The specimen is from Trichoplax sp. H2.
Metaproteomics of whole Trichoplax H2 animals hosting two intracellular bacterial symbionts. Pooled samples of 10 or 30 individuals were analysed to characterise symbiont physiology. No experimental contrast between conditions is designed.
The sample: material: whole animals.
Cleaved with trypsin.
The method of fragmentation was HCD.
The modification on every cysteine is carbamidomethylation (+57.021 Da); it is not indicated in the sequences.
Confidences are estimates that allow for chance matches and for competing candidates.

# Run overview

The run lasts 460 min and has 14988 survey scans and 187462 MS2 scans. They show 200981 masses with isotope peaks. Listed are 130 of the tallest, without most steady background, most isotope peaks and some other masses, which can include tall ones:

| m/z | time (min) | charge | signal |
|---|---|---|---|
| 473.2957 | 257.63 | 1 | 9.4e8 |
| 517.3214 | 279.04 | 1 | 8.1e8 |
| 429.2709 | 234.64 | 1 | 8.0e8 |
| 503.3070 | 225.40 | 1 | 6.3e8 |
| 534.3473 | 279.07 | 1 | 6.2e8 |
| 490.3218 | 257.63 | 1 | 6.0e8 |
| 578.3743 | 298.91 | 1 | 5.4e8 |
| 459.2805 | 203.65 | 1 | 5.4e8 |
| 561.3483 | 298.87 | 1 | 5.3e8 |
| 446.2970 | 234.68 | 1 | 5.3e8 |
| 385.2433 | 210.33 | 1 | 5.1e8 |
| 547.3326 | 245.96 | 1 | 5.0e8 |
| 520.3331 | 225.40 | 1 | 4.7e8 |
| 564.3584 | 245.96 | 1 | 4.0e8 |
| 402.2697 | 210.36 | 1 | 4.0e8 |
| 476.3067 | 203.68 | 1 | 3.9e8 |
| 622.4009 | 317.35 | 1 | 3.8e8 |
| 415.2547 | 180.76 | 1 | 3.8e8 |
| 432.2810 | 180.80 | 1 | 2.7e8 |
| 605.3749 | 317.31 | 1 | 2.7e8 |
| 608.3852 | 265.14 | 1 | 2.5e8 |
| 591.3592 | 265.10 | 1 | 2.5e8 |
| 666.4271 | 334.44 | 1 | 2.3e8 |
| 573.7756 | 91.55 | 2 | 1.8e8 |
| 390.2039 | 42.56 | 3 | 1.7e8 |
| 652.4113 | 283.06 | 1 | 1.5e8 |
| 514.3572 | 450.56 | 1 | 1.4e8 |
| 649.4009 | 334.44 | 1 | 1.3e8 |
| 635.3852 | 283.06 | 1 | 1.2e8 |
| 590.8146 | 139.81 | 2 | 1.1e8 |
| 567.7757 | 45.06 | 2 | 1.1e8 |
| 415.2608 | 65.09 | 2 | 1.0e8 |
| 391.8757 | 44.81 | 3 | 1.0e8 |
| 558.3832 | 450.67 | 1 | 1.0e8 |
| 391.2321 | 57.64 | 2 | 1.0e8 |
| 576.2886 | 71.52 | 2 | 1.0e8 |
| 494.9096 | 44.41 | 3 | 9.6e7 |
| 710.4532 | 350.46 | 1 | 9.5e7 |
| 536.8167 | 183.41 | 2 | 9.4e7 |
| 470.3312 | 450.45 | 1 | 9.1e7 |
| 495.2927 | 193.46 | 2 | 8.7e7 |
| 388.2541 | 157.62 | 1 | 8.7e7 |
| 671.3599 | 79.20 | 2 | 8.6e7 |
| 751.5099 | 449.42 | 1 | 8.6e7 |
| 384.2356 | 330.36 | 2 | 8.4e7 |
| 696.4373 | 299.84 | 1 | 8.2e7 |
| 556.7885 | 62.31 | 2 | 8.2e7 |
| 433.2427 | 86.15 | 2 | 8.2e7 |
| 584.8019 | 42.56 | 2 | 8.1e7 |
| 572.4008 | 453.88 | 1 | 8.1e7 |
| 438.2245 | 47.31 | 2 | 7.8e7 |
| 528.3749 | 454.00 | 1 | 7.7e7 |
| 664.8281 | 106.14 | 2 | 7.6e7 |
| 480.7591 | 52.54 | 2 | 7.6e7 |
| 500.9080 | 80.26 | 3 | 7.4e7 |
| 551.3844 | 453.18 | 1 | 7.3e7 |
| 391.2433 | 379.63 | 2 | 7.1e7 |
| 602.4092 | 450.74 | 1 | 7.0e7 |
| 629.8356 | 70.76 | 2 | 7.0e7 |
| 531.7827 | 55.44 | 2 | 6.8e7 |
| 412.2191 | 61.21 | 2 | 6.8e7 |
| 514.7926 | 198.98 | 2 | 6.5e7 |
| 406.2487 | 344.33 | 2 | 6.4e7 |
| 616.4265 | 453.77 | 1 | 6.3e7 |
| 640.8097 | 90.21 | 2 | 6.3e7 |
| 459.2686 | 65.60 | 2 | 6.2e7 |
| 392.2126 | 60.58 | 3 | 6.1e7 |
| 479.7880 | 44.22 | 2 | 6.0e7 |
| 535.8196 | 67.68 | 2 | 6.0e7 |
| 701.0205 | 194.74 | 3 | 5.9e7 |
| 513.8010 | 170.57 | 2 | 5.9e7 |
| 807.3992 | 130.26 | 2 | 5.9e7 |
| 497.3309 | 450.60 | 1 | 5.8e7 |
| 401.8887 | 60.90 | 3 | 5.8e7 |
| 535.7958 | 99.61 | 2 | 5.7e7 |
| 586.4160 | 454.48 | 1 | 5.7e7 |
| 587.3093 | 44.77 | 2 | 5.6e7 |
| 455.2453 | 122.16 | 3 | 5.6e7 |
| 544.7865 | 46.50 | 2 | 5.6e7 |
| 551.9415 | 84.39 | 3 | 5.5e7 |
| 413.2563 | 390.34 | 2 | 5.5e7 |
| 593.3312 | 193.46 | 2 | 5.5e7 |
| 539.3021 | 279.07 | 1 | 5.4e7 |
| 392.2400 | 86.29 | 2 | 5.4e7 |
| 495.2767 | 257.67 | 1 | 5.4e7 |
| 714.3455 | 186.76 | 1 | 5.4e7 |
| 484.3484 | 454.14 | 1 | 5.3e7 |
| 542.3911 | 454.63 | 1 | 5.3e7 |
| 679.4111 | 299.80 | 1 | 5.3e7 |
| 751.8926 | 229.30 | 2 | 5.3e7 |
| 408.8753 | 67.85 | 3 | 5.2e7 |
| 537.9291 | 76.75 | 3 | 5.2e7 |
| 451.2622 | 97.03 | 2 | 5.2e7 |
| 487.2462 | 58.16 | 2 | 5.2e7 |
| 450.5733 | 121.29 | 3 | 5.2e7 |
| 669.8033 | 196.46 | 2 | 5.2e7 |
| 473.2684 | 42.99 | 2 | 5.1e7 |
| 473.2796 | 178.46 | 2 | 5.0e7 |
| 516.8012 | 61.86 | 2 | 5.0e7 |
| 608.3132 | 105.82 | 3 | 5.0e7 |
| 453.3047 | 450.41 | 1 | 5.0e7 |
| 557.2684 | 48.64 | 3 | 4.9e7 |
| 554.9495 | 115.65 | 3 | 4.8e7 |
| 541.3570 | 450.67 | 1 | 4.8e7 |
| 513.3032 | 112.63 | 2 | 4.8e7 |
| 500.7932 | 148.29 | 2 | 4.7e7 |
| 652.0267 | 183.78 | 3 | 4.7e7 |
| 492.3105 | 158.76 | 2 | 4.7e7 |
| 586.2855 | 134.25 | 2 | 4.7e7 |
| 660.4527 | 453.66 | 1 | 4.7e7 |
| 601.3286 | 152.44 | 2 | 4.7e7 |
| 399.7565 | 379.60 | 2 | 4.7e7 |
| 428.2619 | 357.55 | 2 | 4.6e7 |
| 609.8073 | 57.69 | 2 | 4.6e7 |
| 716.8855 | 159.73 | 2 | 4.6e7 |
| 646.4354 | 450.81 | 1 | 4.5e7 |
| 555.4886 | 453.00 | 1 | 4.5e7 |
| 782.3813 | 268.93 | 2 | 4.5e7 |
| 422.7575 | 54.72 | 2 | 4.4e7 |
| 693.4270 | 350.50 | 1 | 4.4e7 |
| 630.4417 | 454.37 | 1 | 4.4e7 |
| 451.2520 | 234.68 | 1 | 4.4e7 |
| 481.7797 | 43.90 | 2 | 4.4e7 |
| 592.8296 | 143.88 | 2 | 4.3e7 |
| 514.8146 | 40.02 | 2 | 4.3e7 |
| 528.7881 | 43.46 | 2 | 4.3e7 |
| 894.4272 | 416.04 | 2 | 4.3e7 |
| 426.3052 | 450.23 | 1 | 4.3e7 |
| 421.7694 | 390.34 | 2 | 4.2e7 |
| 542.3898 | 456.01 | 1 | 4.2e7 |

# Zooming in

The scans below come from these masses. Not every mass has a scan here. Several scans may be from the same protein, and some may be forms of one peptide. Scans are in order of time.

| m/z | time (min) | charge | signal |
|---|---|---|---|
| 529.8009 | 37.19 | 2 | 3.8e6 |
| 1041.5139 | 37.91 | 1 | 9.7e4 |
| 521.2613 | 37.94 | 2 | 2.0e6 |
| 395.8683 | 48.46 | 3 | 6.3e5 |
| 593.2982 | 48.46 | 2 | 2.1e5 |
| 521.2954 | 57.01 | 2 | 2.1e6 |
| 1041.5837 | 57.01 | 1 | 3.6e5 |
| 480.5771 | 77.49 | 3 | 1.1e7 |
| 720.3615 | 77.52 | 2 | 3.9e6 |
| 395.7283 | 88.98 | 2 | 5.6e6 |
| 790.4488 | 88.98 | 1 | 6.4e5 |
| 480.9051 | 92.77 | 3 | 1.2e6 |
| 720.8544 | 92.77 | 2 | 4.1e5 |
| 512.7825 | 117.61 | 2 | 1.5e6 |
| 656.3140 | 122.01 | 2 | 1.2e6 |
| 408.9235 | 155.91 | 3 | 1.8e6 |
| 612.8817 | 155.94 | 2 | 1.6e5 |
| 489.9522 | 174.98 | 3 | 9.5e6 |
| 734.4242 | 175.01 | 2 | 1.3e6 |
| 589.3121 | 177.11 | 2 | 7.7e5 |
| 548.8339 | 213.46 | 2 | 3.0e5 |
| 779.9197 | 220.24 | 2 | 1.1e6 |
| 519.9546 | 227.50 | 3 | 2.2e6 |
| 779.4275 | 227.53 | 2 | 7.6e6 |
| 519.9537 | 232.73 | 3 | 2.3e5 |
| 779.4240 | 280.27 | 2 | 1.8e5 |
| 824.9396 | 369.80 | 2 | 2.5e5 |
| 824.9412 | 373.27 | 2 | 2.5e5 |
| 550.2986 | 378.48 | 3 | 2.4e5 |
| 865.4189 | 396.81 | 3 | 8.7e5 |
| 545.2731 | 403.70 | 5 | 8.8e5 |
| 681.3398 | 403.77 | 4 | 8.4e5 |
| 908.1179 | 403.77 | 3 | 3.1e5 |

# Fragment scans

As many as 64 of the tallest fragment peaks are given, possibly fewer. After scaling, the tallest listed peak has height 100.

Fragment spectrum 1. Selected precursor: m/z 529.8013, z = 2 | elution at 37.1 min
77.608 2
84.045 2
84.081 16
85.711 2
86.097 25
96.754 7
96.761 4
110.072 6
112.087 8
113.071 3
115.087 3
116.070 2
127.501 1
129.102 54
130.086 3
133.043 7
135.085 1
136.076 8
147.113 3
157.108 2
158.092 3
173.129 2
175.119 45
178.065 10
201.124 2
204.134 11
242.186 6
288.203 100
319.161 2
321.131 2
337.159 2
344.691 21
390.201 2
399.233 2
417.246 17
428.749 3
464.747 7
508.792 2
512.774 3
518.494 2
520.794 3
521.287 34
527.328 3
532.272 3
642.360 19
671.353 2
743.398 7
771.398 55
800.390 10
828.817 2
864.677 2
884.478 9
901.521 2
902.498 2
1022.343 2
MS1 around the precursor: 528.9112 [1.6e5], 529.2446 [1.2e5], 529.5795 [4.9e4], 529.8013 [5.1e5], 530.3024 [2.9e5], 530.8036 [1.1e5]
Leading candidate: LKERDEIR - 0.99
Source protein: Large ribosomal subunit protein uL30 (TRIADDRAFT_36785, B3SD15, Trichoplax adhaerens)
Marked peaks: 84.05 is Imm-E-18, 84.08 is Imm-K-17, 86.10 is Imm-L/I, 112.09 is Imm-R-17, 157.11 is y1-18, 158.09 is y1-17, 175.12 is y1, 242.19 is b2, 288.20 is y2, 344.69 is y5(2+), 399.23 is y3-18, 417.25 is y3, 464.75 is y7-17(2+), 520.79 is precursor-18(2+), 521.29 is precursor-17(2+), 527.33 is b4, 532.27 is y4, 642.36 is b5, 743.40 is a6, 771.40 is b6, 800.39 is y6-17, 884.48 is b7

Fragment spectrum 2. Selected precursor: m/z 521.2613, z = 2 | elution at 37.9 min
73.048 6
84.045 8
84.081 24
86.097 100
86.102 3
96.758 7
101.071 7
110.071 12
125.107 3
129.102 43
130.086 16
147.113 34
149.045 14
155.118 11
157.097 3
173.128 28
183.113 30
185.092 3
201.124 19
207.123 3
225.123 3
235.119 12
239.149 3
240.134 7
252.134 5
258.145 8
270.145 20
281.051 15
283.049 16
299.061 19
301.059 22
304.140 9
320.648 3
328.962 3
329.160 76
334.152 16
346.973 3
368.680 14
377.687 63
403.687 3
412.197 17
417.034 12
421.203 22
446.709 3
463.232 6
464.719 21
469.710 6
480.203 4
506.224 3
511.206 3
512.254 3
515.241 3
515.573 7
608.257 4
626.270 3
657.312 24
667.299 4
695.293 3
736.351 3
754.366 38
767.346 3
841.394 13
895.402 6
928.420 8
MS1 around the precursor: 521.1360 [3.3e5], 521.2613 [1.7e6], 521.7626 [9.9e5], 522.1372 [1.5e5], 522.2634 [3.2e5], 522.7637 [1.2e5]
Leading candidate: LSSPHGGMQK - 0.99
Source protein: Large ribosomal subunit protein uL30 (TRIADDRAFT_36785, B3SD15, Trichoplax adhaerens)
Marked peaks: 84.05 is Imm-Q-17, 84.08 is Imm-K-17, 86.10 is Imm-L/I, 101.07 is Imm-Q, 110.07 is Imm-H, 129.10 is y1-18, 130.09 is y1-17, 147.11 is y1, 157.10 is int SP-28, 173.13 is a2, 183.11 is b2-18, 185.09 is int SP, 201.12 is b2, 207.12 is int PH-28, 235.12 is int PH, 258.15 is y2-17, 270.15 is b3-18, 320.65 is y6-17(2+), 329.16 is y6(2+), 377.69 is y7(2+), 412.20 is y8-18(2+), 421.20 is y8(2+), 463.23 is y4, 464.72 is y9(2+), 480.20 is int PHGGM, 512.25 is precursor-18(2+), 608.26 is int PHGGMQ, 657.31 is y6, 754.37 is y7, 767.35 is b8, 841.39 is y8, 895.40 is b9

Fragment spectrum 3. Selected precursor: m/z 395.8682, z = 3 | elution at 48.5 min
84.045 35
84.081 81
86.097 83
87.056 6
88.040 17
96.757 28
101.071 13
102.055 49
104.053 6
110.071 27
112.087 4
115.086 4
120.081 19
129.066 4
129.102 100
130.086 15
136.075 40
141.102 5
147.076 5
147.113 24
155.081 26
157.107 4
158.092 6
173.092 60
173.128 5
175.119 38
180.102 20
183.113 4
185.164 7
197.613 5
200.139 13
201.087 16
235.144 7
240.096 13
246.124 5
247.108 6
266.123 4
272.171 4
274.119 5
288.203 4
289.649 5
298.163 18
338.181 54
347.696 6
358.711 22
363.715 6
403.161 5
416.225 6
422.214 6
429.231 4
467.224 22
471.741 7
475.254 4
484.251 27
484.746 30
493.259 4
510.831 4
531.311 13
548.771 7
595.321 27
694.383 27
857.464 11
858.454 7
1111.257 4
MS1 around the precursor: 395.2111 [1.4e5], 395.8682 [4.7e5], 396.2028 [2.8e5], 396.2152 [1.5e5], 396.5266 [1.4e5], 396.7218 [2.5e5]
Leading candidate: AEQYVKEYR - 0.99
Source protein: Large ribosomal subunit protein uL30 (TRIADDRAFT_36785, B3SD15, Trichoplax adhaerens)
Marked peaks: 84.05 is Imm-E-18, 84.08 is Imm-K-17, 101.07 is Imm-Q, 102.06 is Imm-E, 112.09 is Imm-R-17, 136.08 is Imm-Y, 157.11 is y1-18, 158.09 is y1-17, 173.09 is a2, 175.12 is y1, 201.09 is b2, 289.65 is y4-17(2+), 298.16 is y4(2+), 338.18 is y2, 347.70 is y5(2+), 429.23 is y6(2+), 467.22 is y3, 484.25 is y7-18(2+), 484.75 is y7-17(2+), 493.26 is y7(2+), 548.77 is y8-18(2+), 595.32 is y4, 694.38 is y5, 857.46 is y6

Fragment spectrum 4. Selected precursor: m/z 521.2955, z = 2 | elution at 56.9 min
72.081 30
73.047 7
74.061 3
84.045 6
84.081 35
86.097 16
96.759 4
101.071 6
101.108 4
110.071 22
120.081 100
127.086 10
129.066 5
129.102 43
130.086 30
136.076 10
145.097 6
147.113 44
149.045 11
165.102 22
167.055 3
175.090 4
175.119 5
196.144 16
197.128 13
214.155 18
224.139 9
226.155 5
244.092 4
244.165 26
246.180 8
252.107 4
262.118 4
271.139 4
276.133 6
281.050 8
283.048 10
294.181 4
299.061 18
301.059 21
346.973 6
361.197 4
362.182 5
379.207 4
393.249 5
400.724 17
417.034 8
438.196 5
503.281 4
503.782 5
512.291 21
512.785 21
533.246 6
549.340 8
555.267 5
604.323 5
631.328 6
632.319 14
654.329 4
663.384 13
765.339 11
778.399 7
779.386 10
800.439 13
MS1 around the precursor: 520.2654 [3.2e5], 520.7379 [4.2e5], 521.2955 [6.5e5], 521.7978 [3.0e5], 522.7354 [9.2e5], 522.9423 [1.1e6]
Leading candidate: QIHNGVFVK - 0.99
Source protein: Large ribosomal subunit protein uL30 (TRIADDRAFT_36785, B3SD15, Trichoplax adhaerens)
Marked peaks: 72.08 is Imm-V, 84.05 is Imm-Q-17, 84.08 is Imm-K-17, 86.10 is Imm-L/I, 101.07 is a1, 101.11 is Imm-K, 110.07 is Imm-H, 120.08 is Imm-F, 129.10 is y1-18, 130.09 is y1-17, 147.11 is y1, 214.16 is a2, 224.14 is b2-18, 246.18 is y2, 252.11 is int HN, 271.14 is int NGV, 361.20 is b3-18, 362.18 is b3-17, 379.21 is b3, 393.25 is y3, 400.72 is y7(2+), 512.29 is precursor-18(2+), 512.79 is precursor-17(2+), 533.25 is b5-17, 549.34 is y5, 631.33 is b6-18, 632.32 is b6-17, 663.38 is y6, 778.40 is b7-18, 779.39 is b7-17, 800.44 is y7

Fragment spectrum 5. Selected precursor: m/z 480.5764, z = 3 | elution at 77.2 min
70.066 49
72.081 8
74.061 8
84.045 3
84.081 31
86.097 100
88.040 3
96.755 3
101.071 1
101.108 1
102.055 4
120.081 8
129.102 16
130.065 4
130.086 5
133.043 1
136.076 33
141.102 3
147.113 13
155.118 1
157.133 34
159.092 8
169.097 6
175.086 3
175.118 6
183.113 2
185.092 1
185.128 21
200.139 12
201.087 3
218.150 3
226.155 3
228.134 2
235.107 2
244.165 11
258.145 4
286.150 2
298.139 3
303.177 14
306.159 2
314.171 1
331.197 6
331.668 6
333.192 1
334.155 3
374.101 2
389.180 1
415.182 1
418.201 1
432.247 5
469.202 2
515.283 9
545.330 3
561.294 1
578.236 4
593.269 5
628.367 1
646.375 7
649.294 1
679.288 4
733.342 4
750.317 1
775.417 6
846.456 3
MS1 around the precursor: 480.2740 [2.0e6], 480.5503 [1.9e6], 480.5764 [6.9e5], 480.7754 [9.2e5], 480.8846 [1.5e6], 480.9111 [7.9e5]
Leading candidate: KENNYYLPAEAK - 0.99
Source protein: Large ribosomal subunit protein uL30 (TRIADDRAFT_36785, B3SD15, Trichoplax adhaerens)
Marked peaks: 70.07 is Imm-P, 74.06 is y1(2+), 84.05 is Imm-E-18, 84.08 is Imm-K-17, 86.10 is Imm-L/I, 101.11 is a1, 102.06 is Imm-E, 129.10 is y1-18, 130.09 is y1-17, 136.08 is Imm-Y, 141.10 is int PA-28, 147.11 is y1, 169.10 is int PA, 200.14 is y2-18, 201.09 is int AE, 218.15 is y2, 235.11 is b4-17(2+), 258.15 is b2, 298.14 is int PAE, 469.20 is b4-17, 515.28 is y5, 628.37 is y6, 649.29 is b5
Apparently also in the isolation window: LAETLTSPK, 2+, precursor 480.27. Ions: 185.13 is b2, 244.17 is y2, 314.17 is b3, 331.20 is y3, 432.25 is y4, 545.33 is y5, 646.38 is y6, 775.42 is y7, 846.46 is y8

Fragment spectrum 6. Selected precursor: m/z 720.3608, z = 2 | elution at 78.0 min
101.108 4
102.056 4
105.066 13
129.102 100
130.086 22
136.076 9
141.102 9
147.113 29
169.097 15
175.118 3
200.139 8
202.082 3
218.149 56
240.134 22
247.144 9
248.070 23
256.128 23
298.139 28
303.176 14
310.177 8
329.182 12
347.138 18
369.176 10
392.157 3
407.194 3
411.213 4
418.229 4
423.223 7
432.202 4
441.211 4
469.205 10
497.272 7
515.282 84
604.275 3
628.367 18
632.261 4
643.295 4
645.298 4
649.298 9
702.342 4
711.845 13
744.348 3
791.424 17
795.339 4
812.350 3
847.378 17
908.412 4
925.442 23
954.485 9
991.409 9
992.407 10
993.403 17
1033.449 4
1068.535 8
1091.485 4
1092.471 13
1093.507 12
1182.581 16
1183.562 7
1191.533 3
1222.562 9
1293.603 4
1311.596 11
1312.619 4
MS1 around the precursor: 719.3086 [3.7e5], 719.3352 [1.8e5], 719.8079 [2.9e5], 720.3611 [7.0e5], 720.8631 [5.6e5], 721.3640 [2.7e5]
Same neutral mass as scan 5, at another charge. The peaks in common include that scan's b5, y1, y2, y5 and y6.
Leading candidate: KENNYYLPAEAK - 0.99
Source protein: Large ribosomal subunit protein uL30 (TRIADDRAFT_36785, B3SD15, Trichoplax adhaerens)
Marked peaks: 101.11 is a1, 102.06 is Imm-E, 129.10 is y1-18, 130.09 is y1-17, 136.08 is Imm-Y, 141.10 is int PA-28, 147.11 is y1, 169.10 is int PA, 200.14 is y2-18, 218.15 is y2, 240.13 is b2-18, 298.14 is int PAE, 329.18 is y3-18, 369.18 is int PAEA, 392.16 is int NNY, 418.23 is y4, 469.21 is b4-17, 497.27 is y5-18, 515.28 is y5, 628.37 is y6, 632.26 is b5-17, 649.30 is b5, 711.85 is precursor-17(2+), 791.42 is y7, 795.34 is b6-17, 812.35 is b6, 908.41 is b7-17, 925.44 is b7, 954.49 is y8, 1068.54 is y9, 1182.58 is y10, 1222.56 is b10, 1293.60 is b11, 1311.60 is y11

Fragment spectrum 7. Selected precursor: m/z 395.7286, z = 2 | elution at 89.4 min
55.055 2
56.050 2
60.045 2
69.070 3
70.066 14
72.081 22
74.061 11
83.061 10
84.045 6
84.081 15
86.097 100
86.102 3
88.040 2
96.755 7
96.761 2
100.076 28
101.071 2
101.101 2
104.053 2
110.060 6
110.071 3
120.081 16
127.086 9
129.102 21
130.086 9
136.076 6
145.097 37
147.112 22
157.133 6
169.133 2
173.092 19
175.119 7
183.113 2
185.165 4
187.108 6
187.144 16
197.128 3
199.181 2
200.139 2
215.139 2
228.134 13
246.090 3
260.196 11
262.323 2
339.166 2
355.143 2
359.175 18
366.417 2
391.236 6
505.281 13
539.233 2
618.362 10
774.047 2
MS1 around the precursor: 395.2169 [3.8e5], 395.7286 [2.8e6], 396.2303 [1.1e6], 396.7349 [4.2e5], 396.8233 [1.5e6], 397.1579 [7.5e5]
Leading candidate: ATINMLK - 0.99
Source protein: Large ribosomal subunit protein uL30 (TRIADDRAFT_36785, B3SD15, Trichoplax adhaerens)
Marked peaks: 74.06 is Imm-T, 84.08 is Imm-K-17, 86.10 is Imm-L/I, 104.05 is Imm-M, 129.10 is y1-18, 130.09 is y1-17, 145.10 is a2, 147.11 is y1, 173.09 is b2, 187.14 is int TI-28, 197.13 is int TI-18, 200.14 is int IN-28, 215.14 is int TI, 228.13 is int IN, 246.09 is int NM, 260.20 is y2, 359.18 is int INM, 391.24 is y3, 505.28 is y4, 618.36 is y5

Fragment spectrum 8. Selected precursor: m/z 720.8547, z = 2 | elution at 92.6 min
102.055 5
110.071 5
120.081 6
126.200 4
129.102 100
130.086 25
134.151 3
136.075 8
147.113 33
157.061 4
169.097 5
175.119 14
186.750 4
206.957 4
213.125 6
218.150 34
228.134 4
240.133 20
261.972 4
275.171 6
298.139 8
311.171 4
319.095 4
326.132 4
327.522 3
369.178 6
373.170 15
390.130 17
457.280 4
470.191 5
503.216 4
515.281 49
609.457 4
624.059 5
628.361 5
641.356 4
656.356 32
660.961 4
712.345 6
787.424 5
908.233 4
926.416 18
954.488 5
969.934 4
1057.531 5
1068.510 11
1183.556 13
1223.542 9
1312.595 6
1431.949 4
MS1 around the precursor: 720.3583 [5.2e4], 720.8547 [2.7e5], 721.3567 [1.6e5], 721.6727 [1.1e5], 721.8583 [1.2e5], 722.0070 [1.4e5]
Against scan 5, this peptide measures about 0.99 Da heavier. Shared peaks include scan 5's y1, y2, y5 and y6.
Leading candidate: KEN(deam)NYYLPAEAK - 0.90; else KENN(deam)YYLPAEAK - 0.10
Positional isomers that this scan does not fully resolve.
Source protein: Large ribosomal subunit protein uL30 (TRIADDRAFT_36785, B3SD15, Trichoplax adhaerens)
Marked peaks (first sequence): 102.06 is Imm-E, 129.10 is y1-18, 130.09 is y1-17, 136.08 is Imm-Y, 147.11 is y1, 169.10 is int PA, 218.15 is y2, 240.13 is b2-18, 298.14 is int PAE, 369.18 is int PAEA, 373.17 is b3, 470.19 is b4-17, 515.28 is y5, 628.36 is y6, 712.35 is precursor-17(2+), 926.42 is b7, 954.49 is y8, 1183.56 is y10, 1223.54 is b10, 1312.60 is y11

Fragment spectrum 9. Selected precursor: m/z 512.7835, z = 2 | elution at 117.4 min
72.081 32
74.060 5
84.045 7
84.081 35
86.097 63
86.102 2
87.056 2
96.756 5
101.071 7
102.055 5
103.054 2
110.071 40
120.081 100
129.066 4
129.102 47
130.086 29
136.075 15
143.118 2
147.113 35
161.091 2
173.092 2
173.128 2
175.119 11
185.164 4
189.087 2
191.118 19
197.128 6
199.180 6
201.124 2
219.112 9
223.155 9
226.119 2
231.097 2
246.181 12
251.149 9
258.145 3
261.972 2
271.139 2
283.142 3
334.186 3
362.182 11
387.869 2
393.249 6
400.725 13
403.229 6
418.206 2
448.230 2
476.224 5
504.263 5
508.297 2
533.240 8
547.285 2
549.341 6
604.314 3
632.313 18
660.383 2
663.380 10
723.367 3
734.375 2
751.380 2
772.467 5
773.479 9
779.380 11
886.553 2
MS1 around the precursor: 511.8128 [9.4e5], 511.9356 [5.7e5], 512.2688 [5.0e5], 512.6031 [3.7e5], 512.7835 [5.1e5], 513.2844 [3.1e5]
Relative to scan 4, the neutral mass is about 17.02 Da lighter. Recurring here: scan 4's y1, y2, y3, y5, y6 and y7(2+). Shifted by that mass: scan 4's b3 to 362.18.
Leading candidate: (pyro)-QIHNGVFVK - 0.99
Source protein: Large ribosomal subunit protein uL30 (TRIADDRAFT_36785, B3SD15, Trichoplax adhaerens)
Marked peaks: 72.08 is Imm-V, 84.05 is a1, 84.08 is Imm-K-17, 86.10 is Imm-L/I, 87.06 is Imm-N, 101.07 is Imm-Q, 110.07 is Imm-H, 120.08 is Imm-F, 129.10 is y1-18, 130.09 is y1-17, 147.11 is y1, 197.13 is a2, 223.16 is int IH-28, 246.18 is y2, 251.15 is int IH, 271.14 is int NGV, 334.19 is a3, 362.18 is b3, 393.25 is y3, 400.73 is y7(2+), 418.21 is int NGVF, 448.23 is a4, 476.22 is b4, 504.26 is precursor-17(2+), 533.24 is b5, 549.34 is y5, 604.31 is a6, 632.31 is b6, 663.38 is y6, 779.38 is b7

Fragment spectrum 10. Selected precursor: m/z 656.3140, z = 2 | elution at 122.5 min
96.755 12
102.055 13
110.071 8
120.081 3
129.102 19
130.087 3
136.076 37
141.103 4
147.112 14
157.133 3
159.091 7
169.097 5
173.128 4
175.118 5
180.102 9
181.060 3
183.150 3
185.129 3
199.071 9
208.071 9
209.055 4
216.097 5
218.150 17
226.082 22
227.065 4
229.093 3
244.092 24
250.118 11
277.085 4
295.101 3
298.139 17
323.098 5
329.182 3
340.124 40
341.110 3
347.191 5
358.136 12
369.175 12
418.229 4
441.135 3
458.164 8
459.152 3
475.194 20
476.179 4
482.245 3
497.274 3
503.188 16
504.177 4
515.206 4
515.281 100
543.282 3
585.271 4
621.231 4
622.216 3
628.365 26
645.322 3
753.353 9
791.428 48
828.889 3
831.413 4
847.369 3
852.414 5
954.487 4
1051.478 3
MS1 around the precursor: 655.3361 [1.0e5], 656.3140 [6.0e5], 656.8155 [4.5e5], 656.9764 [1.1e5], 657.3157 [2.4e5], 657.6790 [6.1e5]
Compared with scan 6, this peptide measures about 128.09 Da lighter. The peaks in common include that scan's y1, y2, y4, y5, y6, y7 and y8.
Leading candidate: ENNYYLPAEAK - 0.99
Source protein: Large ribosomal subunit protein uL30 (TRIADDRAFT_36785, B3SD15, Trichoplax adhaerens)
Marked peaks: 102.06 is a1, 129.10 is y1-18, 130.09 is y1-17, 136.08 is Imm-Y, 141.10 is int PA-28, 147.11 is y1, 169.10 is int PA, 216.10 is a2, 218.15 is y2, 226.08 is b2-18, 227.07 is b2-17, 229.09 is int NN, 244.09 is b2, 298.14 is int PAE, 329.18 is y3-18, 340.12 is b3-18, 341.11 is b3-17, 347.19 is y3, 358.14 is b3, 369.18 is int PAEA, 418.23 is y4, 497.27 is y5-18, 503.19 is b4-18, 515.28 is y5, 628.37 is y6, 791.43 is y7, 954.49 is y8

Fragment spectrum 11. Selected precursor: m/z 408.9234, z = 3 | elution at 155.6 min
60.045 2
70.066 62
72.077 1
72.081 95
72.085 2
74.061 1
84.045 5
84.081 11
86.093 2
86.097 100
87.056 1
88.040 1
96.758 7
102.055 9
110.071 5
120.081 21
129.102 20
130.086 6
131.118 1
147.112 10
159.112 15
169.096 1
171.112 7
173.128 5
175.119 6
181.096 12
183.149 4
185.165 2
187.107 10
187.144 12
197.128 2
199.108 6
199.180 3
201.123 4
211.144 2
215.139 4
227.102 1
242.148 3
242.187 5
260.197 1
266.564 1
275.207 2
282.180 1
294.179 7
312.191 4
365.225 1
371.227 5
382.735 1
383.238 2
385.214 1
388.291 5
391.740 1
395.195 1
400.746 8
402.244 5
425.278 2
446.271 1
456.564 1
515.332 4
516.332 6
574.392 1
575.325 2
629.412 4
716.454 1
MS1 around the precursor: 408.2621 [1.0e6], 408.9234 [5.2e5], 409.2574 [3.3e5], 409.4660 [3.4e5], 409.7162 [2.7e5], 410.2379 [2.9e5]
Leading candidate: LPTLPESVLKK - 0.99
Source protein: Large ribosomal subunit protein uL30 (TRIADDRAFT_36785, B3SD15, Trichoplax adhaerens)
Marked peaks: 60.05 is Imm-S, 70.07 is Imm-P, 72.08 is Imm-V, 74.06 is y1(2+), 84.05 is Imm-E-18, 84.08 is Imm-K-17, 86.10 is Imm-L/I, 102.06 is Imm-E, 129.10 is y1-18, 130.09 is y1-17, 147.11 is y1, 159.11 is int SV-28, 169.10 is int SV-18, 171.11 is int PT-28, 181.10 is int PT-18, 183.15 is a2, 187.11 is int SV, 187.14 is int TL-28, 197.13 is int TL-18, 199.11 is int PT, 211.14 is b2, 215.14 is int TL, 227.10 is int PE, 242.19 is int LK, 275.21 is y2, 294.18 is b3-18, 312.19 is b3, 371.23 is y10(3+), 388.29 is y3, 391.74 is y7-18(2+), 400.75 is y7(2+), 425.28 is b4, 574.39 is y5

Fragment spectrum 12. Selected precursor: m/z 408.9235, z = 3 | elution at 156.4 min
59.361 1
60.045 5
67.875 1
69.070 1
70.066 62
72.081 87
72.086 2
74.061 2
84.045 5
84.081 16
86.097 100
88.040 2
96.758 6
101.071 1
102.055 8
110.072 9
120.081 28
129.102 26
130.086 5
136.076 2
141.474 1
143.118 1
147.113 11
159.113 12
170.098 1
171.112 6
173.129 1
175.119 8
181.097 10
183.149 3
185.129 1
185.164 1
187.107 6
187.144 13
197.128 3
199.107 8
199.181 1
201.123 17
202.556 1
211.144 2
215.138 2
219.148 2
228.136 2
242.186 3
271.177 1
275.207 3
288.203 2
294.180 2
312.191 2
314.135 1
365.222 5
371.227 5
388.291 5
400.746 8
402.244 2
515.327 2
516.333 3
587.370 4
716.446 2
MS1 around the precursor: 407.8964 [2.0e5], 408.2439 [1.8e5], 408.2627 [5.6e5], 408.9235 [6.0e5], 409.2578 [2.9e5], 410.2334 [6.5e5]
The same precursor as scan 11. Recurring here: that scan's b2, b3, y1, y1(2+), y2, y3, y7(2+) and y10(3+).
Leading candidate: LPTLPESVLKK - 0.95
Source protein: Large ribosomal subunit protein uL30 (TRIADDRAFT_36785, B3SD15, Trichoplax adhaerens)
Marked peaks: 60.05 is Imm-S, 70.07 is Imm-P, 72.08 is Imm-V, 74.06 is y1(2+), 84.05 is Imm-E-18, 84.08 is Imm-K-17, 86.10 is Imm-L/I, 102.06 is Imm-E, 129.10 is y1-18, 130.09 is y1-17, 147.11 is y1, 159.11 is int SV-28, 171.11 is int PT-28, 181.10 is int PT-18, 183.15 is a2, 187.11 is int SV, 187.14 is int TL-28, 197.13 is int TL-18, 199.11 is int PT, 211.14 is b2, 215.14 is int TL, 242.19 is int LK, 275.21 is y2, 294.18 is b3-18, 312.19 is b3, 314.14 is int PES, 371.23 is y10(3+), 388.29 is y3, 400.75 is y7(2+)

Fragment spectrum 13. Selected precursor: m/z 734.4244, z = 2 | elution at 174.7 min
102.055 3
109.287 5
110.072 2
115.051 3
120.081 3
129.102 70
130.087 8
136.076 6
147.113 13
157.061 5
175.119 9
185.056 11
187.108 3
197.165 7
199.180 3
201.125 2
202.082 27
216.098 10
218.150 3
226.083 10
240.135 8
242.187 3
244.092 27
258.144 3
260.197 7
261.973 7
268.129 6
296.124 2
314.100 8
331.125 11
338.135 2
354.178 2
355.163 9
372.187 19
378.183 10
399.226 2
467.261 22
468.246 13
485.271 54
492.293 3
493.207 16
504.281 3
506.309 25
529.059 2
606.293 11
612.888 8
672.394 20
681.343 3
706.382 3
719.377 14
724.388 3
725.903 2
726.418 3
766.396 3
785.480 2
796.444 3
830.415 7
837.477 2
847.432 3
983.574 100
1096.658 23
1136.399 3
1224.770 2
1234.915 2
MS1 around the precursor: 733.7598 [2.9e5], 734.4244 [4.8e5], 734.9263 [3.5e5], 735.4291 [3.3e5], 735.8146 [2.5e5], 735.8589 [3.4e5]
Leading candidate: NEKLPTLPESVLK - 0.99
Source protein: Large ribosomal subunit protein uL30 (TRIADDRAFT_36785, B3SD15, Trichoplax adhaerens)
Marked peaks: 102.06 is Imm-E, 129.10 is y1-18, 130.09 is y1-17, 147.11 is y1, 187.11 is int SV, 216.10 is a2, 226.08 is b2-18, 240.14 is int EK-18, 242.19 is y2-18, 244.09 is b2, 258.14 is int EK, 260.20 is y2, 354.18 is b3-18, 355.16 is b3-17, 372.19 is b3, 467.26 is b4-18, 468.25 is b4-17, 485.27 is b4, 492.29 is y9(2+), 612.89 is y11(2+), 672.39 is y6, 725.90 is precursor-17(2+), 785.48 is y7, 796.44 is b7, 983.57 is y9, 1096.66 is y10, 1224.77 is y11

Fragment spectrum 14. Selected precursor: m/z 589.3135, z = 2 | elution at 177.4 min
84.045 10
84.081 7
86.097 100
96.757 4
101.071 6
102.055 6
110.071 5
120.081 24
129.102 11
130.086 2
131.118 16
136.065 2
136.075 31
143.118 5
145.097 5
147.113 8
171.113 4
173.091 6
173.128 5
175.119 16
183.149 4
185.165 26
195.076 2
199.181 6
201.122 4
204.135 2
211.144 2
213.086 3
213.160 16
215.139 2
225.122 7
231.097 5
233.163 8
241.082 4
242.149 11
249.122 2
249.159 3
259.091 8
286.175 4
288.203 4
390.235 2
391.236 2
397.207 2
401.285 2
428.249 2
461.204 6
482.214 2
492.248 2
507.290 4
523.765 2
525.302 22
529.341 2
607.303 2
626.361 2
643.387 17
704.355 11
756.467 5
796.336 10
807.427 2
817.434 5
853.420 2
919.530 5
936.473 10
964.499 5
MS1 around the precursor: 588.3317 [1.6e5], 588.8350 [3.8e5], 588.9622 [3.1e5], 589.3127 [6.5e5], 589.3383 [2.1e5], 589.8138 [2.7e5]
Leading candidate: EEYINQLIR - 0.99
Source protein: Large ribosomal subunit protein uL30 (TRIADDRAFT_36785, B3SD15, Trichoplax adhaerens)
Marked peaks: 84.05 is Imm-E-18, 86.10 is Imm-L/I, 101.07 is Imm-Q, 102.06 is a1, 136.08 is Imm-Y, 175.12 is y1, 231.10 is a2, 241.08 is b2-18, 259.09 is b2, 288.20 is y2, 401.29 is y3, 529.34 is y4, 626.36 is y5-17, 643.39 is y5, 756.47 is y6, 919.53 is y7
Apparently also in the isolation window: LVFLGEQSVGK, 2+, precursor 588.84. Ions: 147.11 is y1, 204.14 is y2, 213.16 is b2, 390.24 is y4, 704.36 is y7, 817.43 is y8, 964.50 is y9

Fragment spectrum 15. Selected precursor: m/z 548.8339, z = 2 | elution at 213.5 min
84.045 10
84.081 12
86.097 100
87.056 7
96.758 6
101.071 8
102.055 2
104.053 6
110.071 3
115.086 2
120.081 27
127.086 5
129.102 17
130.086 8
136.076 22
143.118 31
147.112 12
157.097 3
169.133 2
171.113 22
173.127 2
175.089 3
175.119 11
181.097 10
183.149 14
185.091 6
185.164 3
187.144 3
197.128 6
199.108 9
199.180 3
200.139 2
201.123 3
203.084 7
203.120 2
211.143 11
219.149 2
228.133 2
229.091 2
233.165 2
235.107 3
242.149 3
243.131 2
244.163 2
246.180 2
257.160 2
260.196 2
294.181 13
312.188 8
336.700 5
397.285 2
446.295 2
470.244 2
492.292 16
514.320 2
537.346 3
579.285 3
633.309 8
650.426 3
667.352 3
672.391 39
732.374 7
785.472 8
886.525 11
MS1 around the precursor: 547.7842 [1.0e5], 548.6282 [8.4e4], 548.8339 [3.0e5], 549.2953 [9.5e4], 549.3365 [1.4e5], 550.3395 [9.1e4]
Against scan 11, this peptide measures about 128.10 Da lighter. Shared peaks include scan 11's b2, b3 and y1. Moved by the same mass, divided by the ion's charge: scan 11's y3 to 260.20 (y2 here), y5 to 446.30 (y4 here), y7(2+) to 336.70 (y6(2+) here).
Leading candidate: LPTLPESVLK - 0.99
Source protein: Large ribosomal subunit protein uL30 (TRIADDRAFT_36785, B3SD15, Trichoplax adhaerens)
Marked peaks: 84.05 is Imm-E-18, 84.08 is Imm-K-17, 86.10 is Imm-L/I, 102.06 is Imm-E, 129.10 is y1-18, 130.09 is y1-17, 147.11 is y1, 171.11 is int PT-28, 181.10 is int PT-18, 183.15 is a2, 199.11 is int PT, 211.14 is b2, 260.20 is y2, 294.18 is b3-18, 312.19 is b3, 336.70 is y6(2+), 446.30 is y4, 492.29 is y9(2+), 672.39 is y6, 785.47 is y7, 886.53 is y8

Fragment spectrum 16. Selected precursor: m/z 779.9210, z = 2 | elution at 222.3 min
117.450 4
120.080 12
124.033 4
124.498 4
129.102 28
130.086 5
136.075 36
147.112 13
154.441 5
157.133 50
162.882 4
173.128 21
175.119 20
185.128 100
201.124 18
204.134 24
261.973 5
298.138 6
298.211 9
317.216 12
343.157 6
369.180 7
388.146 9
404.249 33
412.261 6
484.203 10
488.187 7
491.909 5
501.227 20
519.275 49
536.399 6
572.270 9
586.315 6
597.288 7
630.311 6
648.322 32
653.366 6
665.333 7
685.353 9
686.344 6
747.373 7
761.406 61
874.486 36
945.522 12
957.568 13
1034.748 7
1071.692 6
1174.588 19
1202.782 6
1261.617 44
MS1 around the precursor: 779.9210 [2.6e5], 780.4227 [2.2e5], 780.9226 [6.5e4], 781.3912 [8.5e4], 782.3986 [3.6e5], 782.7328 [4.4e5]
Leading candidate: IALSDNAIIEN(deam)SLGK - 0.99
Source protein: Large ribosomal subunit protein uL30 (TRIADDRAFT_36785, B3SD15, Trichoplax adhaerens)
Marked peaks: 129.10 is y1-18, 130.09 is y1-17, 147.11 is y1, 157.13 is a2, 173.13 is int LS-28, 185.13 is b2, 201.12 is int LS, 204.13 is y2, 298.21 is b3, 317.22 is y3, 388.15 is int SDNA, 404.25 is y4, 519.28 is y5, 597.29 is b6-17, 630.31 is y6-18, 648.32 is y6, 685.35 is b7, 761.41 is y7, 874.49 is y8, 945.52 is y9, 1174.59 is y11, 1261.62 is y12

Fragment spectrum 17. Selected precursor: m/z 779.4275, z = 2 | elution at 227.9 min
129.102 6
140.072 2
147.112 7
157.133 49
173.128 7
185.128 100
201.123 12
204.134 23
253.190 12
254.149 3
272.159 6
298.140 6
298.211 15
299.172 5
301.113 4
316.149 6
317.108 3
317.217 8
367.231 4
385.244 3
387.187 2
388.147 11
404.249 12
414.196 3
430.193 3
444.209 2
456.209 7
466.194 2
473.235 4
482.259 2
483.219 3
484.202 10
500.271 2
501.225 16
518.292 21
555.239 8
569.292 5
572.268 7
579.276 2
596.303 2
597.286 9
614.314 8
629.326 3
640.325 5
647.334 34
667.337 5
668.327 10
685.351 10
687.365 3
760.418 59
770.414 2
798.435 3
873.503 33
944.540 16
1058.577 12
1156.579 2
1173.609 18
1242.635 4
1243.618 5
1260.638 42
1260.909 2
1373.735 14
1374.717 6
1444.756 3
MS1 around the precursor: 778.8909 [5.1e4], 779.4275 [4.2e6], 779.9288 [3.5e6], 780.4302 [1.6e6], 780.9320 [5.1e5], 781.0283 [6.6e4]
Relative to scan 16, this peptide measures about 0.99 Da lighter. Shared peaks include that scan's b2, b3, b7, y1, y2, y3 and y4. Moved by the same mass: that scan's y5 to 518.29, y6 to 647.33, y7 to 760.42, y8 to 873.50, y9 to 944.54.
Leading candidate: IALSDNAIIENSLGK - 0.99
Source protein: Large ribosomal subunit protein uL30 (TRIADDRAFT_36785, B3SD15, Trichoplax adhaerens)
Marked peaks: 129.10 is y1-18, 147.11 is y1, 157.13 is a2, 173.13 is int LS-28, 185.13 is b2, 201.12 is int LS, 204.13 is y2, 254.15 is int ALS-18, 272.16 is int ALS, 298.14 is int LSD-18, 298.21 is b3, 299.17 is int NAI, 301.11 is int DNA, 316.15 is int LSD, 317.11 is int SDN, 317.22 is y3, 367.23 is b4-18, 385.24 is b4, 387.19 is int ALSD, 388.15 is int SDNA, 404.25 is y4, 414.20 is int DNAI, 430.19 is int LSDN, 444.21 is int IENS, 482.26 is b5-18, 500.27 is b5, 518.29 is y5, 596.30 is b6-18, 597.29 is b6-17, 614.31 is b6, 629.33 is y6-18, 647.33 is y6, 667.34 is b7-18, 668.33 is b7-17, 685.35 is b7, 687.37 is y13(2+), 760.42 is y7, 770.41 is precursor-18(2+), 798.44 is b8, 873.50 is y8, 944.54 is y9, 1058.58 is y10, 1156.58 is y11-17, 1173.61 is y11, 1242.64 is y12-18, 1243.62 is y12-17, 1260.64 is y12, 1373.74 is y13, 1444.76 is y14

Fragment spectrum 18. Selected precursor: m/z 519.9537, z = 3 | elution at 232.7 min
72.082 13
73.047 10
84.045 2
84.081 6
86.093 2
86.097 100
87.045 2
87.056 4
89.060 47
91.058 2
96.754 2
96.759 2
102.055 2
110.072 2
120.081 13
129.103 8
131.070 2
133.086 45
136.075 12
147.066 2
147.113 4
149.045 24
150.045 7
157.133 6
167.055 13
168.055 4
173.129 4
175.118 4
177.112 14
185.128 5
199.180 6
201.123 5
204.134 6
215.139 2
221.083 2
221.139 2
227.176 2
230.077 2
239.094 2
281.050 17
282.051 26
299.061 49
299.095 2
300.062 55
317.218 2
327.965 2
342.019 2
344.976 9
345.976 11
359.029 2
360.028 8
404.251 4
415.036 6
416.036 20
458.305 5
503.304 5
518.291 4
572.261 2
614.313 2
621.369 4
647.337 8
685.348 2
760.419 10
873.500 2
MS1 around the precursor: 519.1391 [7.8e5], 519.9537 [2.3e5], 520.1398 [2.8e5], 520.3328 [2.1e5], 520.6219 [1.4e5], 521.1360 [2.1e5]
Same neutral mass as scan 17, in a different charge state, but 5 min later. The peaks in common include that scan's y1, y2, y3, y4, y5, y6, y7 and y8.
Leading candidate: IALSDNAIIENSLGK - 0.99
Source protein: Large ribosomal subunit protein uL30 (TRIADDRAFT_36785, B3SD15, Trichoplax adhaerens)
Marked peaks: 84.05 is Imm-E-18, 84.08 is Imm-K-17, 86.10 is Imm-L/I, 87.06 is Imm-N, 102.06 is Imm-E, 129.10 is y1-18, 147.11 is y1, 157.13 is a2, 185.13 is b2, 204.13 is y2, 317.22 is y3, 404.25 is y4, 518.29 is y5, 614.31 is b6, 647.34 is y6, 685.35 is b7, 760.42 is y7, 873.50 is y8

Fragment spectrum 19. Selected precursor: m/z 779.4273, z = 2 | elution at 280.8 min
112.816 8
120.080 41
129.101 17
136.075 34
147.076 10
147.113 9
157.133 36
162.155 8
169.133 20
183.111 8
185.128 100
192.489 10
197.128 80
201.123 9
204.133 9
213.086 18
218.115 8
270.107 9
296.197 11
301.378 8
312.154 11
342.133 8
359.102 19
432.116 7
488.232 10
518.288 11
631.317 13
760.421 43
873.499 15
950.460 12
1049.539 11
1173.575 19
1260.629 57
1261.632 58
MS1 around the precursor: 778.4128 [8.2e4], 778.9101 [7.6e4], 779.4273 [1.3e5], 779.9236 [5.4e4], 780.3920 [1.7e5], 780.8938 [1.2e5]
The same precursor as scan 17, but 53 min later. Recurring here: that scan's b2, y1, y2, y5, y7, y8 and y12.
Leading candidate: IALSDNAIIENSLGK - 0.99
Source protein: Large ribosomal subunit protein uL30 (TRIADDRAFT_36785, B3SD15, Trichoplax adhaerens)
Marked peaks: 129.10 is y1-18, 147.11 is y1, 157.13 is a2, 185.13 is b2, 204.13 is y2, 518.29 is y5, 760.42 is y7, 873.50 is y8, 1260.63 is y12, 1261.63 is y12+i

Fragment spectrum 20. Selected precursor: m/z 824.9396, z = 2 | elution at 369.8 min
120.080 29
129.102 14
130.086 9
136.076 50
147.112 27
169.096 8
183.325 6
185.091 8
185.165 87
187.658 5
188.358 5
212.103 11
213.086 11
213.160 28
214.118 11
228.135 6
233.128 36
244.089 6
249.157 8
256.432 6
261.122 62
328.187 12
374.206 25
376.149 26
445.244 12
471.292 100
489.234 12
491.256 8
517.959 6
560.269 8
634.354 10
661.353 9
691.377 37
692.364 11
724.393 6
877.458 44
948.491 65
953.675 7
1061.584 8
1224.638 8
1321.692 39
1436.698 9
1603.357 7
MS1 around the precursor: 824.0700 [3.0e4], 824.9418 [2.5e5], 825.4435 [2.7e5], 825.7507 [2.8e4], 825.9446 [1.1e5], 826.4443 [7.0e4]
Leading candidate: LVDPYIAWGYPNLK - 0.99
Source protein: Large ribosomal subunit protein uL30 (TRIADDRAFT_36785, B3SD15, Trichoplax adhaerens)
Marked peaks: 129.10 is y1-18, 130.09 is y1-17, 136.08 is Imm-Y, 147.11 is y1, 185.09 is int DP-28, 185.17 is a2, 212.10 is int PN, 213.09 is int DP, 213.16 is b2, 228.14 is int NL, 233.13 is int PY-28, 261.12 is int PY, 328.19 is b3, 374.21 is int PYI, 376.15 is int DPY, 445.24 is int PYIA, 471.29 is y4, 489.23 is int DPYI, 634.35 is y5, 661.35 is y11(2+), 691.38 is y6, 877.46 is y7, 948.49 is y8, 1061.58 is y9, 1224.64 is y10, 1321.69 is y11

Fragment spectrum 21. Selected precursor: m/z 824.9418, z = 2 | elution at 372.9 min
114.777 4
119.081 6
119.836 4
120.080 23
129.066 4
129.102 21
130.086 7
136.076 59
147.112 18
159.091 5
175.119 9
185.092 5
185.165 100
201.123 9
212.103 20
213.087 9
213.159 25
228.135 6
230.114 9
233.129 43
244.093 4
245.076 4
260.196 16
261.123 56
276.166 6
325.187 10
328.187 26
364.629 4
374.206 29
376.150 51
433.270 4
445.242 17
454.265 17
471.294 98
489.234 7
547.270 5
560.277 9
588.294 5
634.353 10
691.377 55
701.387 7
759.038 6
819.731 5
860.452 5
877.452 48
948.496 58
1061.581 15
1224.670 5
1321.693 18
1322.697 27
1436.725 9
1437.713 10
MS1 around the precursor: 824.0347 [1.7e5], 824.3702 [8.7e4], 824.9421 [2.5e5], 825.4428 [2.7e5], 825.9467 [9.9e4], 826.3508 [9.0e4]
Same precursor as scan 20, but 3 min later. Shared peaks include that scan's y1, y4, y5, y6, y7, y8, y9 and y11.
Leading candidate: LVDPYIAWGYPNLK - 0.99
Source protein: Large ribosomal subunit protein uL30 (TRIADDRAFT_36785, B3SD15, Trichoplax adhaerens)
Marked peaks: 129.10 is y1-18, 130.09 is y1-17, 136.08 is Imm-Y, 147.11 is y1, 159.09 is Imm-W, 185.09 is int DP-28, 185.17 is a2, 212.10 is int PN, 213.09 is int DP, 213.16 is b2, 228.14 is int NL, 233.13 is int PY-28, 260.20 is y2, 261.12 is int PY, 325.19 is int PNL, 328.19 is b3, 374.21 is int PYI, 376.15 is int DPY, 445.24 is int PYIA, 454.27 is y4-17, 471.29 is y4, 489.23 is int DPYI, 588.29 is b5, 634.35 is y5, 691.38 is y6, 701.39 is b6, 877.45 is y7, 948.50 is y8, 1061.58 is y9, 1321.69 is y11, 1322.70 is y11+i, 1436.73 is y12

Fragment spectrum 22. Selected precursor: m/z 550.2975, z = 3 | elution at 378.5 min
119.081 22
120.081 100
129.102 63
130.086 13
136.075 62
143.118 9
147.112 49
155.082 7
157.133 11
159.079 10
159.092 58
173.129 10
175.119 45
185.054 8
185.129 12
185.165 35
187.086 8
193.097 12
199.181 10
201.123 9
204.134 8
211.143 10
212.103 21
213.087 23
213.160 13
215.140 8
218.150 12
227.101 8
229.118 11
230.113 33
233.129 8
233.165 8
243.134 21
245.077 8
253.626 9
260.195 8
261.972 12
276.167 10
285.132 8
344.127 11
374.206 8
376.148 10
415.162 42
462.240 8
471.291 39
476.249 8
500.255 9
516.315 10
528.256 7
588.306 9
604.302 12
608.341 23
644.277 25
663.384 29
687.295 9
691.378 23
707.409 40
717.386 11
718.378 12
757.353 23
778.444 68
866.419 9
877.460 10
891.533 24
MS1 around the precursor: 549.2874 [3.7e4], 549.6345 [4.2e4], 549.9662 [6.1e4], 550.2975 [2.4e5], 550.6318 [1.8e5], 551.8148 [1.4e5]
Same neutral mass as scan 21, at another charge, but 6 min later. The peaks in common include scan 21's b2, b5, y1, y2, y4, y6 and y7.
Leading candidate: LVDPYIAWGYPNLK - 0.95
Source protein: Large ribosomal subunit protein uL30 (TRIADDRAFT_36785, B3SD15, Trichoplax adhaerens)
Marked peaks: 129.10 is y1-18, 130.09 is y1-17, 136.08 is Imm-Y, 147.11 is y1, 159.09 is Imm-W, 185.17 is a2, 213.16 is b2, 260.20 is y2, 374.21 is int PYI, 376.15 is int DPY, 471.29 is y4, 588.31 is b5, 604.30 is y10-17(2+), 691.38 is y6, 877.46 is y7
Apparently also in the isolation window: TQPDMAILAVNTFVK, 3+, precursor 549.96. Ions: 230.11 is b2, 608.34 is y5, 707.41 is y6, 757.35 is b7, 778.44 is y7, 891.53 is y8

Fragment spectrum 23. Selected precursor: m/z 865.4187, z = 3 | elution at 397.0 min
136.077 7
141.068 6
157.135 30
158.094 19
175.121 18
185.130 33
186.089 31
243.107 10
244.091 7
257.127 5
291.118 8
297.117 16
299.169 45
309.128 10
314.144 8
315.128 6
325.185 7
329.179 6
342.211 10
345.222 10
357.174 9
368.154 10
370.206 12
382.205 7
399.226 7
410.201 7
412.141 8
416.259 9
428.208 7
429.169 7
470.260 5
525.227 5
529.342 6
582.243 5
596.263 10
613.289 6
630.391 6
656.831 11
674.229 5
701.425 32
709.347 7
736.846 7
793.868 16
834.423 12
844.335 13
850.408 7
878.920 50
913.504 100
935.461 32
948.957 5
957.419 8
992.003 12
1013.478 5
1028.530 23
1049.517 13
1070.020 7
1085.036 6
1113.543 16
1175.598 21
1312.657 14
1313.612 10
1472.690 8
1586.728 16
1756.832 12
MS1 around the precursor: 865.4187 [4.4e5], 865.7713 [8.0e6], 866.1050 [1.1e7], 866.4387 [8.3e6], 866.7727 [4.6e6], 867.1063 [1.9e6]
Leading candidate: GNHFIEGGDYGNREEYINQLIR - 0.90
Source protein: Large ribosomal subunit protein uL30 (TRIADDRAFT_36785, B3SD15, Trichoplax adhaerens)
Marked peaks: 136.08 is Imm-Y, 158.09 is y1-17, 291.12 is b3-18, 309.13 is b3, 529.34 is y4, 834.42 is y13(2+), 948.96 is y16(2+), 1013.48 is y17(2+), 1070.02 is y18(2+)
Apparently also in the isolation window: LANAGADIIGINCHFDPDATLAGIR, 3+, precursor 865.77. Ions: 299.17 is b3, 345.22 is y3, 370.21 is b4, 416.26 is y4, 613.29 is b7, 630.39 is y6, 701.43 is y7, 913.50 is y9, 1028.53 is y10, 1175.60 is y11, 1312.66 is y12, 1472.69 is y13, 1586.73 is y14, 1756.83 is y16

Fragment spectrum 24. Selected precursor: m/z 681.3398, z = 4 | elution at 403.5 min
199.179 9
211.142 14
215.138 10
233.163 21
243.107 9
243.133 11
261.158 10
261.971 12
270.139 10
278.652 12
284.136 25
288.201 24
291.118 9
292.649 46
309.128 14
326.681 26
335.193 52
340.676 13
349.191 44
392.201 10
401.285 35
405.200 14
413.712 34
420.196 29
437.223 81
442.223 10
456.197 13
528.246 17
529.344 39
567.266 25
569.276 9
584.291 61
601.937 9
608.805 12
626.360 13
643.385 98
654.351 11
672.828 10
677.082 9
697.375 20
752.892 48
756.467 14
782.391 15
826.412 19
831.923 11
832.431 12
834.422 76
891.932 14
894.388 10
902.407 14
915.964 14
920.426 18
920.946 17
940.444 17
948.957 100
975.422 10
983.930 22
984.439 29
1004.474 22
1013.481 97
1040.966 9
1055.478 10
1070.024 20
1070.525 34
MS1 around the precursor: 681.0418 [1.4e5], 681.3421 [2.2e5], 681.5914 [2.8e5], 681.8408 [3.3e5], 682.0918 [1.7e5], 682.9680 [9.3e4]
Against scan 23, this peptide measures about 128.10 Da heavier. Shared peaks include scan 23's y4, y13(2+), y16(2+), y17(2+) and y18(2+). Shifted by that mass: scan 23's b3 to 437.22 (b4 here).
Leading candidate: KGNHFIEGGDYGNREEYINQLIR - 0.99
Source protein: Large ribosomal subunit protein uL30 (TRIADDRAFT_36785, B3SD15, Trichoplax adhaerens)
Marked peaks: 215.14 is int IE-28, 233.16 is int FI-28, 243.11 is int NQ, 243.13 is int IE, 261.16 is int FI, 284.14 is b5-17(2+), 288.20 is y2, 292.65 is b5(2+), 309.13 is int GNH, 340.68 is b6-17(2+), 349.19 is b6(2+), 401.29 is y3, 405.20 is b7-17(2+), 413.71 is b7(2+), 420.20 is b4-17, 437.22 is b4, 442.22 is b8(2+), 456.20 is int GNHF, 528.25 is b10(2+), 529.34 is y4, 567.27 is b5-17, 584.29 is b5, 601.94 is b16(3+), 626.36 is y5-17, 643.39 is y5, 677.08 is precursor-17(4+), 697.38 is b6, 752.89 is y12(2+), 756.47 is y6, 826.41 is b7, 834.42 is y13(2+), 891.93 is y14(2+), 902.41 is b16(2+), 940.44 is y16-17(2+), 948.96 is y16(2+), 975.42 is b17-17(2+), 983.93 is b17(2+), 984.44 is b17(2+)+i, 1004.47 is y17-18(2+), 1013.48 is y17(2+), 1055.48 is b10, 1070.02 is y18(2+), 1070.53 is y18(2+)+i

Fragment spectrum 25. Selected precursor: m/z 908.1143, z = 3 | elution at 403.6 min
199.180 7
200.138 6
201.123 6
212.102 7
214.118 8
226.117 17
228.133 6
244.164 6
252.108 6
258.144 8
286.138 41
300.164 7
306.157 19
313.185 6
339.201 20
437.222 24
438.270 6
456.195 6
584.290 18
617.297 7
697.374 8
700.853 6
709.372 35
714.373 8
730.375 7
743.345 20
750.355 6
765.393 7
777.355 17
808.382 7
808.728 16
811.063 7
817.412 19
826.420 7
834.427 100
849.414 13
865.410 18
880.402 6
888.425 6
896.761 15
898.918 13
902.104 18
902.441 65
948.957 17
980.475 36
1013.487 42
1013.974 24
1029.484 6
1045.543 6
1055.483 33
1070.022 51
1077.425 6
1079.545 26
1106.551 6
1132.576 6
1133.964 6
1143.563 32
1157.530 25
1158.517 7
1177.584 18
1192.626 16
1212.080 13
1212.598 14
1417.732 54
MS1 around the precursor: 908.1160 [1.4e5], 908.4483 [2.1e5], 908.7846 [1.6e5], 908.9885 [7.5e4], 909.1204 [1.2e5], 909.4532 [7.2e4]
Same neutral mass as scan 24, in a different charge state and at about the same time. Shared peaks include scan 24's b5, b6, b7, b10, y13(2+), y16(2+), y17(2+) and y18(2+).
Leading candidate: KGNHFIEGGDYGNREEYINQLIR - 0.90
Source protein: Large ribosomal subunit protein uL30 (TRIADDRAFT_36785, B3SD15, Trichoplax adhaerens)
Marked peaks: 300.16 is b3, 437.22 is b4, 456.20 is int GNHF, 584.29 is b5, 697.37 is b6, 826.42 is b7, 834.43 is y13(2+), 865.41 is y22(3+), 902.10 is precursor-18(3+), 902.44 is precursor-17(3+), 948.96 is y16(2+), 1013.49 is y17(2+), 1055.48 is b10, 1070.02 is y18(2+), 1143.56 is y19(2+), 1212.08 is y20(2+)

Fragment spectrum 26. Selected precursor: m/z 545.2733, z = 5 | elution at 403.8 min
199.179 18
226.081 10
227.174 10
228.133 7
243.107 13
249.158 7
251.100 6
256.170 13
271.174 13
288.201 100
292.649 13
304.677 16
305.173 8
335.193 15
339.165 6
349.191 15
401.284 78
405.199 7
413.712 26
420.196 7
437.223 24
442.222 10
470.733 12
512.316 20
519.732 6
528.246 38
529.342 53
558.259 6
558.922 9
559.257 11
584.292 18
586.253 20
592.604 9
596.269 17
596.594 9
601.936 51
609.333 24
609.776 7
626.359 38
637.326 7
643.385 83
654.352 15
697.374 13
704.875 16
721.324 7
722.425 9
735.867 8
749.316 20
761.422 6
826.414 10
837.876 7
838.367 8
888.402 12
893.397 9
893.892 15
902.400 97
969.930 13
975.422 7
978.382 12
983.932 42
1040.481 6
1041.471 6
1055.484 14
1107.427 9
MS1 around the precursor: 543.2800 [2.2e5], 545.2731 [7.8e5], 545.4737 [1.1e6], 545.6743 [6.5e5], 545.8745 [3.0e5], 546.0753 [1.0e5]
The same neutral mass as scan 24, in a different charge state and at about the same time. Shared peaks include that scan's b10(2+), b16(2+), b16(3+), b17(2+), y2, y3, y4 and y5.
Leading candidate: KGNHFIEGGDYGNREEYINQLIR - 0.99
Source protein: Large ribosomal subunit protein uL30 (TRIADDRAFT_36785, B3SD15, Trichoplax adhaerens)
Marked peaks: 199.18 is int LI-28, 227.17 is int LI, 228.13 is int IN, 243.11 is int NQ, 271.17 is y2-17, 288.20 is y2, 292.65 is b5(2+), 349.19 is b6(2+), 401.28 is y3, 405.20 is b7-17(2+), 413.71 is b7(2+), 420.20 is b4-17, 437.22 is b4, 442.22 is b8(2+), 470.73 is b9(2+), 512.32 is y4-17, 519.73 is b10-17(2+), 528.25 is b10(2+), 529.34 is y4, 558.92 is b15(3+), 559.26 is b15(3+)+i, 584.29 is b5, 601.94 is b16(3+), 609.78 is b11(2+), 626.36 is y5-17, 643.39 is y5, 697.37 is b6, 826.41 is b7, 837.88 is b15(2+), 893.40 is b16-18(2+), 893.89 is b16-17(2+), 902.40 is b16(2+), 975.42 is b17-17(2+), 983.93 is b17(2+), 1040.48 is b18(2+), 1055.48 is b10

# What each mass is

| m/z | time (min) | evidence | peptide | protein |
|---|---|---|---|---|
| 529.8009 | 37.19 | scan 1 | LKERDEIR | Large ribosomal subunit protein uL30 (B3SD15) |
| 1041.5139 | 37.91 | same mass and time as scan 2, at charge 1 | LSSPHGGMQK | Large ribosomal subunit protein uL30 (B3SD15) |
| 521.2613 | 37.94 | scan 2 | LSSPHGGMQK | Large ribosomal subunit protein uL30 (B3SD15) |
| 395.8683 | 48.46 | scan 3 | AEQYVKEYR | Large ribosomal subunit protein uL30 (B3SD15) |
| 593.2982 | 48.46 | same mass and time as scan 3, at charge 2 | AEQYVKEYR | Large ribosomal subunit protein uL30 (B3SD15) |
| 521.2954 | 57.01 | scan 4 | QIHNGVFVK | Large ribosomal subunit protein uL30 (B3SD15) |
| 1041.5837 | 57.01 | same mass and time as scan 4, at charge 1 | QIHNGVFVK | Large ribosomal subunit protein uL30 (B3SD15) |
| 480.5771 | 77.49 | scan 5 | KENNYYLPAEAK | Large ribosomal subunit protein uL30 (B3SD15) |
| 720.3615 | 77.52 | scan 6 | KENNYYLPAEAK | Large ribosomal subunit protein uL30 (B3SD15) |
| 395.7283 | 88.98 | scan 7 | ATINMLK | Large ribosomal subunit protein uL30 (B3SD15) |
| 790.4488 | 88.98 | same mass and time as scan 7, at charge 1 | ATINMLK | Large ribosomal subunit protein uL30 (B3SD15) |
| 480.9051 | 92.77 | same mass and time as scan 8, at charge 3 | KEN(deam)NYYLPAEAK (site uncertain) | Large ribosomal subunit protein uL30 (B3SD15) |
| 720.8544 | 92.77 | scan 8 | KEN(deam)NYYLPAEAK (site uncertain) | Large ribosomal subunit protein uL30 (B3SD15) |
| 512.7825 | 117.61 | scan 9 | (pyro)-QIHNGVFVK | Large ribosomal subunit protein uL30 (B3SD15) |
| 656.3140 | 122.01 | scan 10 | ENNYYLPAEAK | Large ribosomal subunit protein uL30 (B3SD15) |
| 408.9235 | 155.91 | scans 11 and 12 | LPTLPESVLKK | Large ribosomal subunit protein uL30 (B3SD15) |
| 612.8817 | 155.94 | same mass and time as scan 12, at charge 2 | LPTLPESVLKK | Large ribosomal subunit protein uL30 (B3SD15) |
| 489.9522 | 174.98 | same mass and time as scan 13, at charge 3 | NEKLPTLPESVLK | Large ribosomal subunit protein uL30 (B3SD15) |
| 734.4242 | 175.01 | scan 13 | NEKLPTLPESVLK | Large ribosomal subunit protein uL30 (B3SD15) |
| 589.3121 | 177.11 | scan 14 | EEYINQLIR | Large ribosomal subunit protein uL30 (B3SD15) |
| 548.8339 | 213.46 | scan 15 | LPTLPESVLK | Large ribosomal subunit protein uL30 (B3SD15) |
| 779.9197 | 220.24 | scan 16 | IALSDNAIIEN(deam)SLGK | Large ribosomal subunit protein uL30 (B3SD15) |
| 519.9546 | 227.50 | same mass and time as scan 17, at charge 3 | IALSDNAIIENSLGK | Large ribosomal subunit protein uL30 (B3SD15) |
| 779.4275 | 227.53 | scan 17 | IALSDNAIIENSLGK | Large ribosomal subunit protein uL30 (B3SD15) |
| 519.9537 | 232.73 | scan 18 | IALSDNAIIENSLGK | Large ribosomal subunit protein uL30 (B3SD15) |
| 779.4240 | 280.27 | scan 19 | IALSDNAIIENSLGK | Large ribosomal subunit protein uL30 (B3SD15) |
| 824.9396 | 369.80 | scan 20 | LVDPYIAWGYPNLK | Large ribosomal subunit protein uL30 (B3SD15) |
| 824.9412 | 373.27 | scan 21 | LVDPYIAWGYPNLK | Large ribosomal subunit protein uL30 (B3SD15) |
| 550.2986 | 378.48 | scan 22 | LVDPYIAWGYPNLK | Large ribosomal subunit protein uL30 (B3SD15) |
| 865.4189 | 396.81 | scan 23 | GNHFIEGGDYGNREEYINQLIR | Large ribosomal subunit protein uL30 (B3SD15) |
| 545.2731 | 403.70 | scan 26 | KGNHFIEGGDYGNREEYINQLIR | Large ribosomal subunit protein uL30 (B3SD15) |
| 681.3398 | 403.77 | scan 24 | KGNHFIEGGDYGNREEYINQLIR | Large ribosomal subunit protein uL30 (B3SD15) |
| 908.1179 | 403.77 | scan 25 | KGNHFIEGGDYGNREEYINQLIR | Large ribosomal subunit protein uL30 (B3SD15) |

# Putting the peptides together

- Scans 1, 2, 3, 4, 5, 6, 7, 8, 9, 10, 11, 12, 13, 14, 15, 16, 17, 18, 19, 20, 21, 22, 23, 24, 25 and 26: 15 peptides of Large ribosomal subunit protein uL30 (TRIADDRAFT_36785, B3SD15, Trichoplax adhaerens). These scans cover residues 5-18, 51-67, 74-85, 113-121, 125-145, 164-178 and 210-242 of its 245 residues.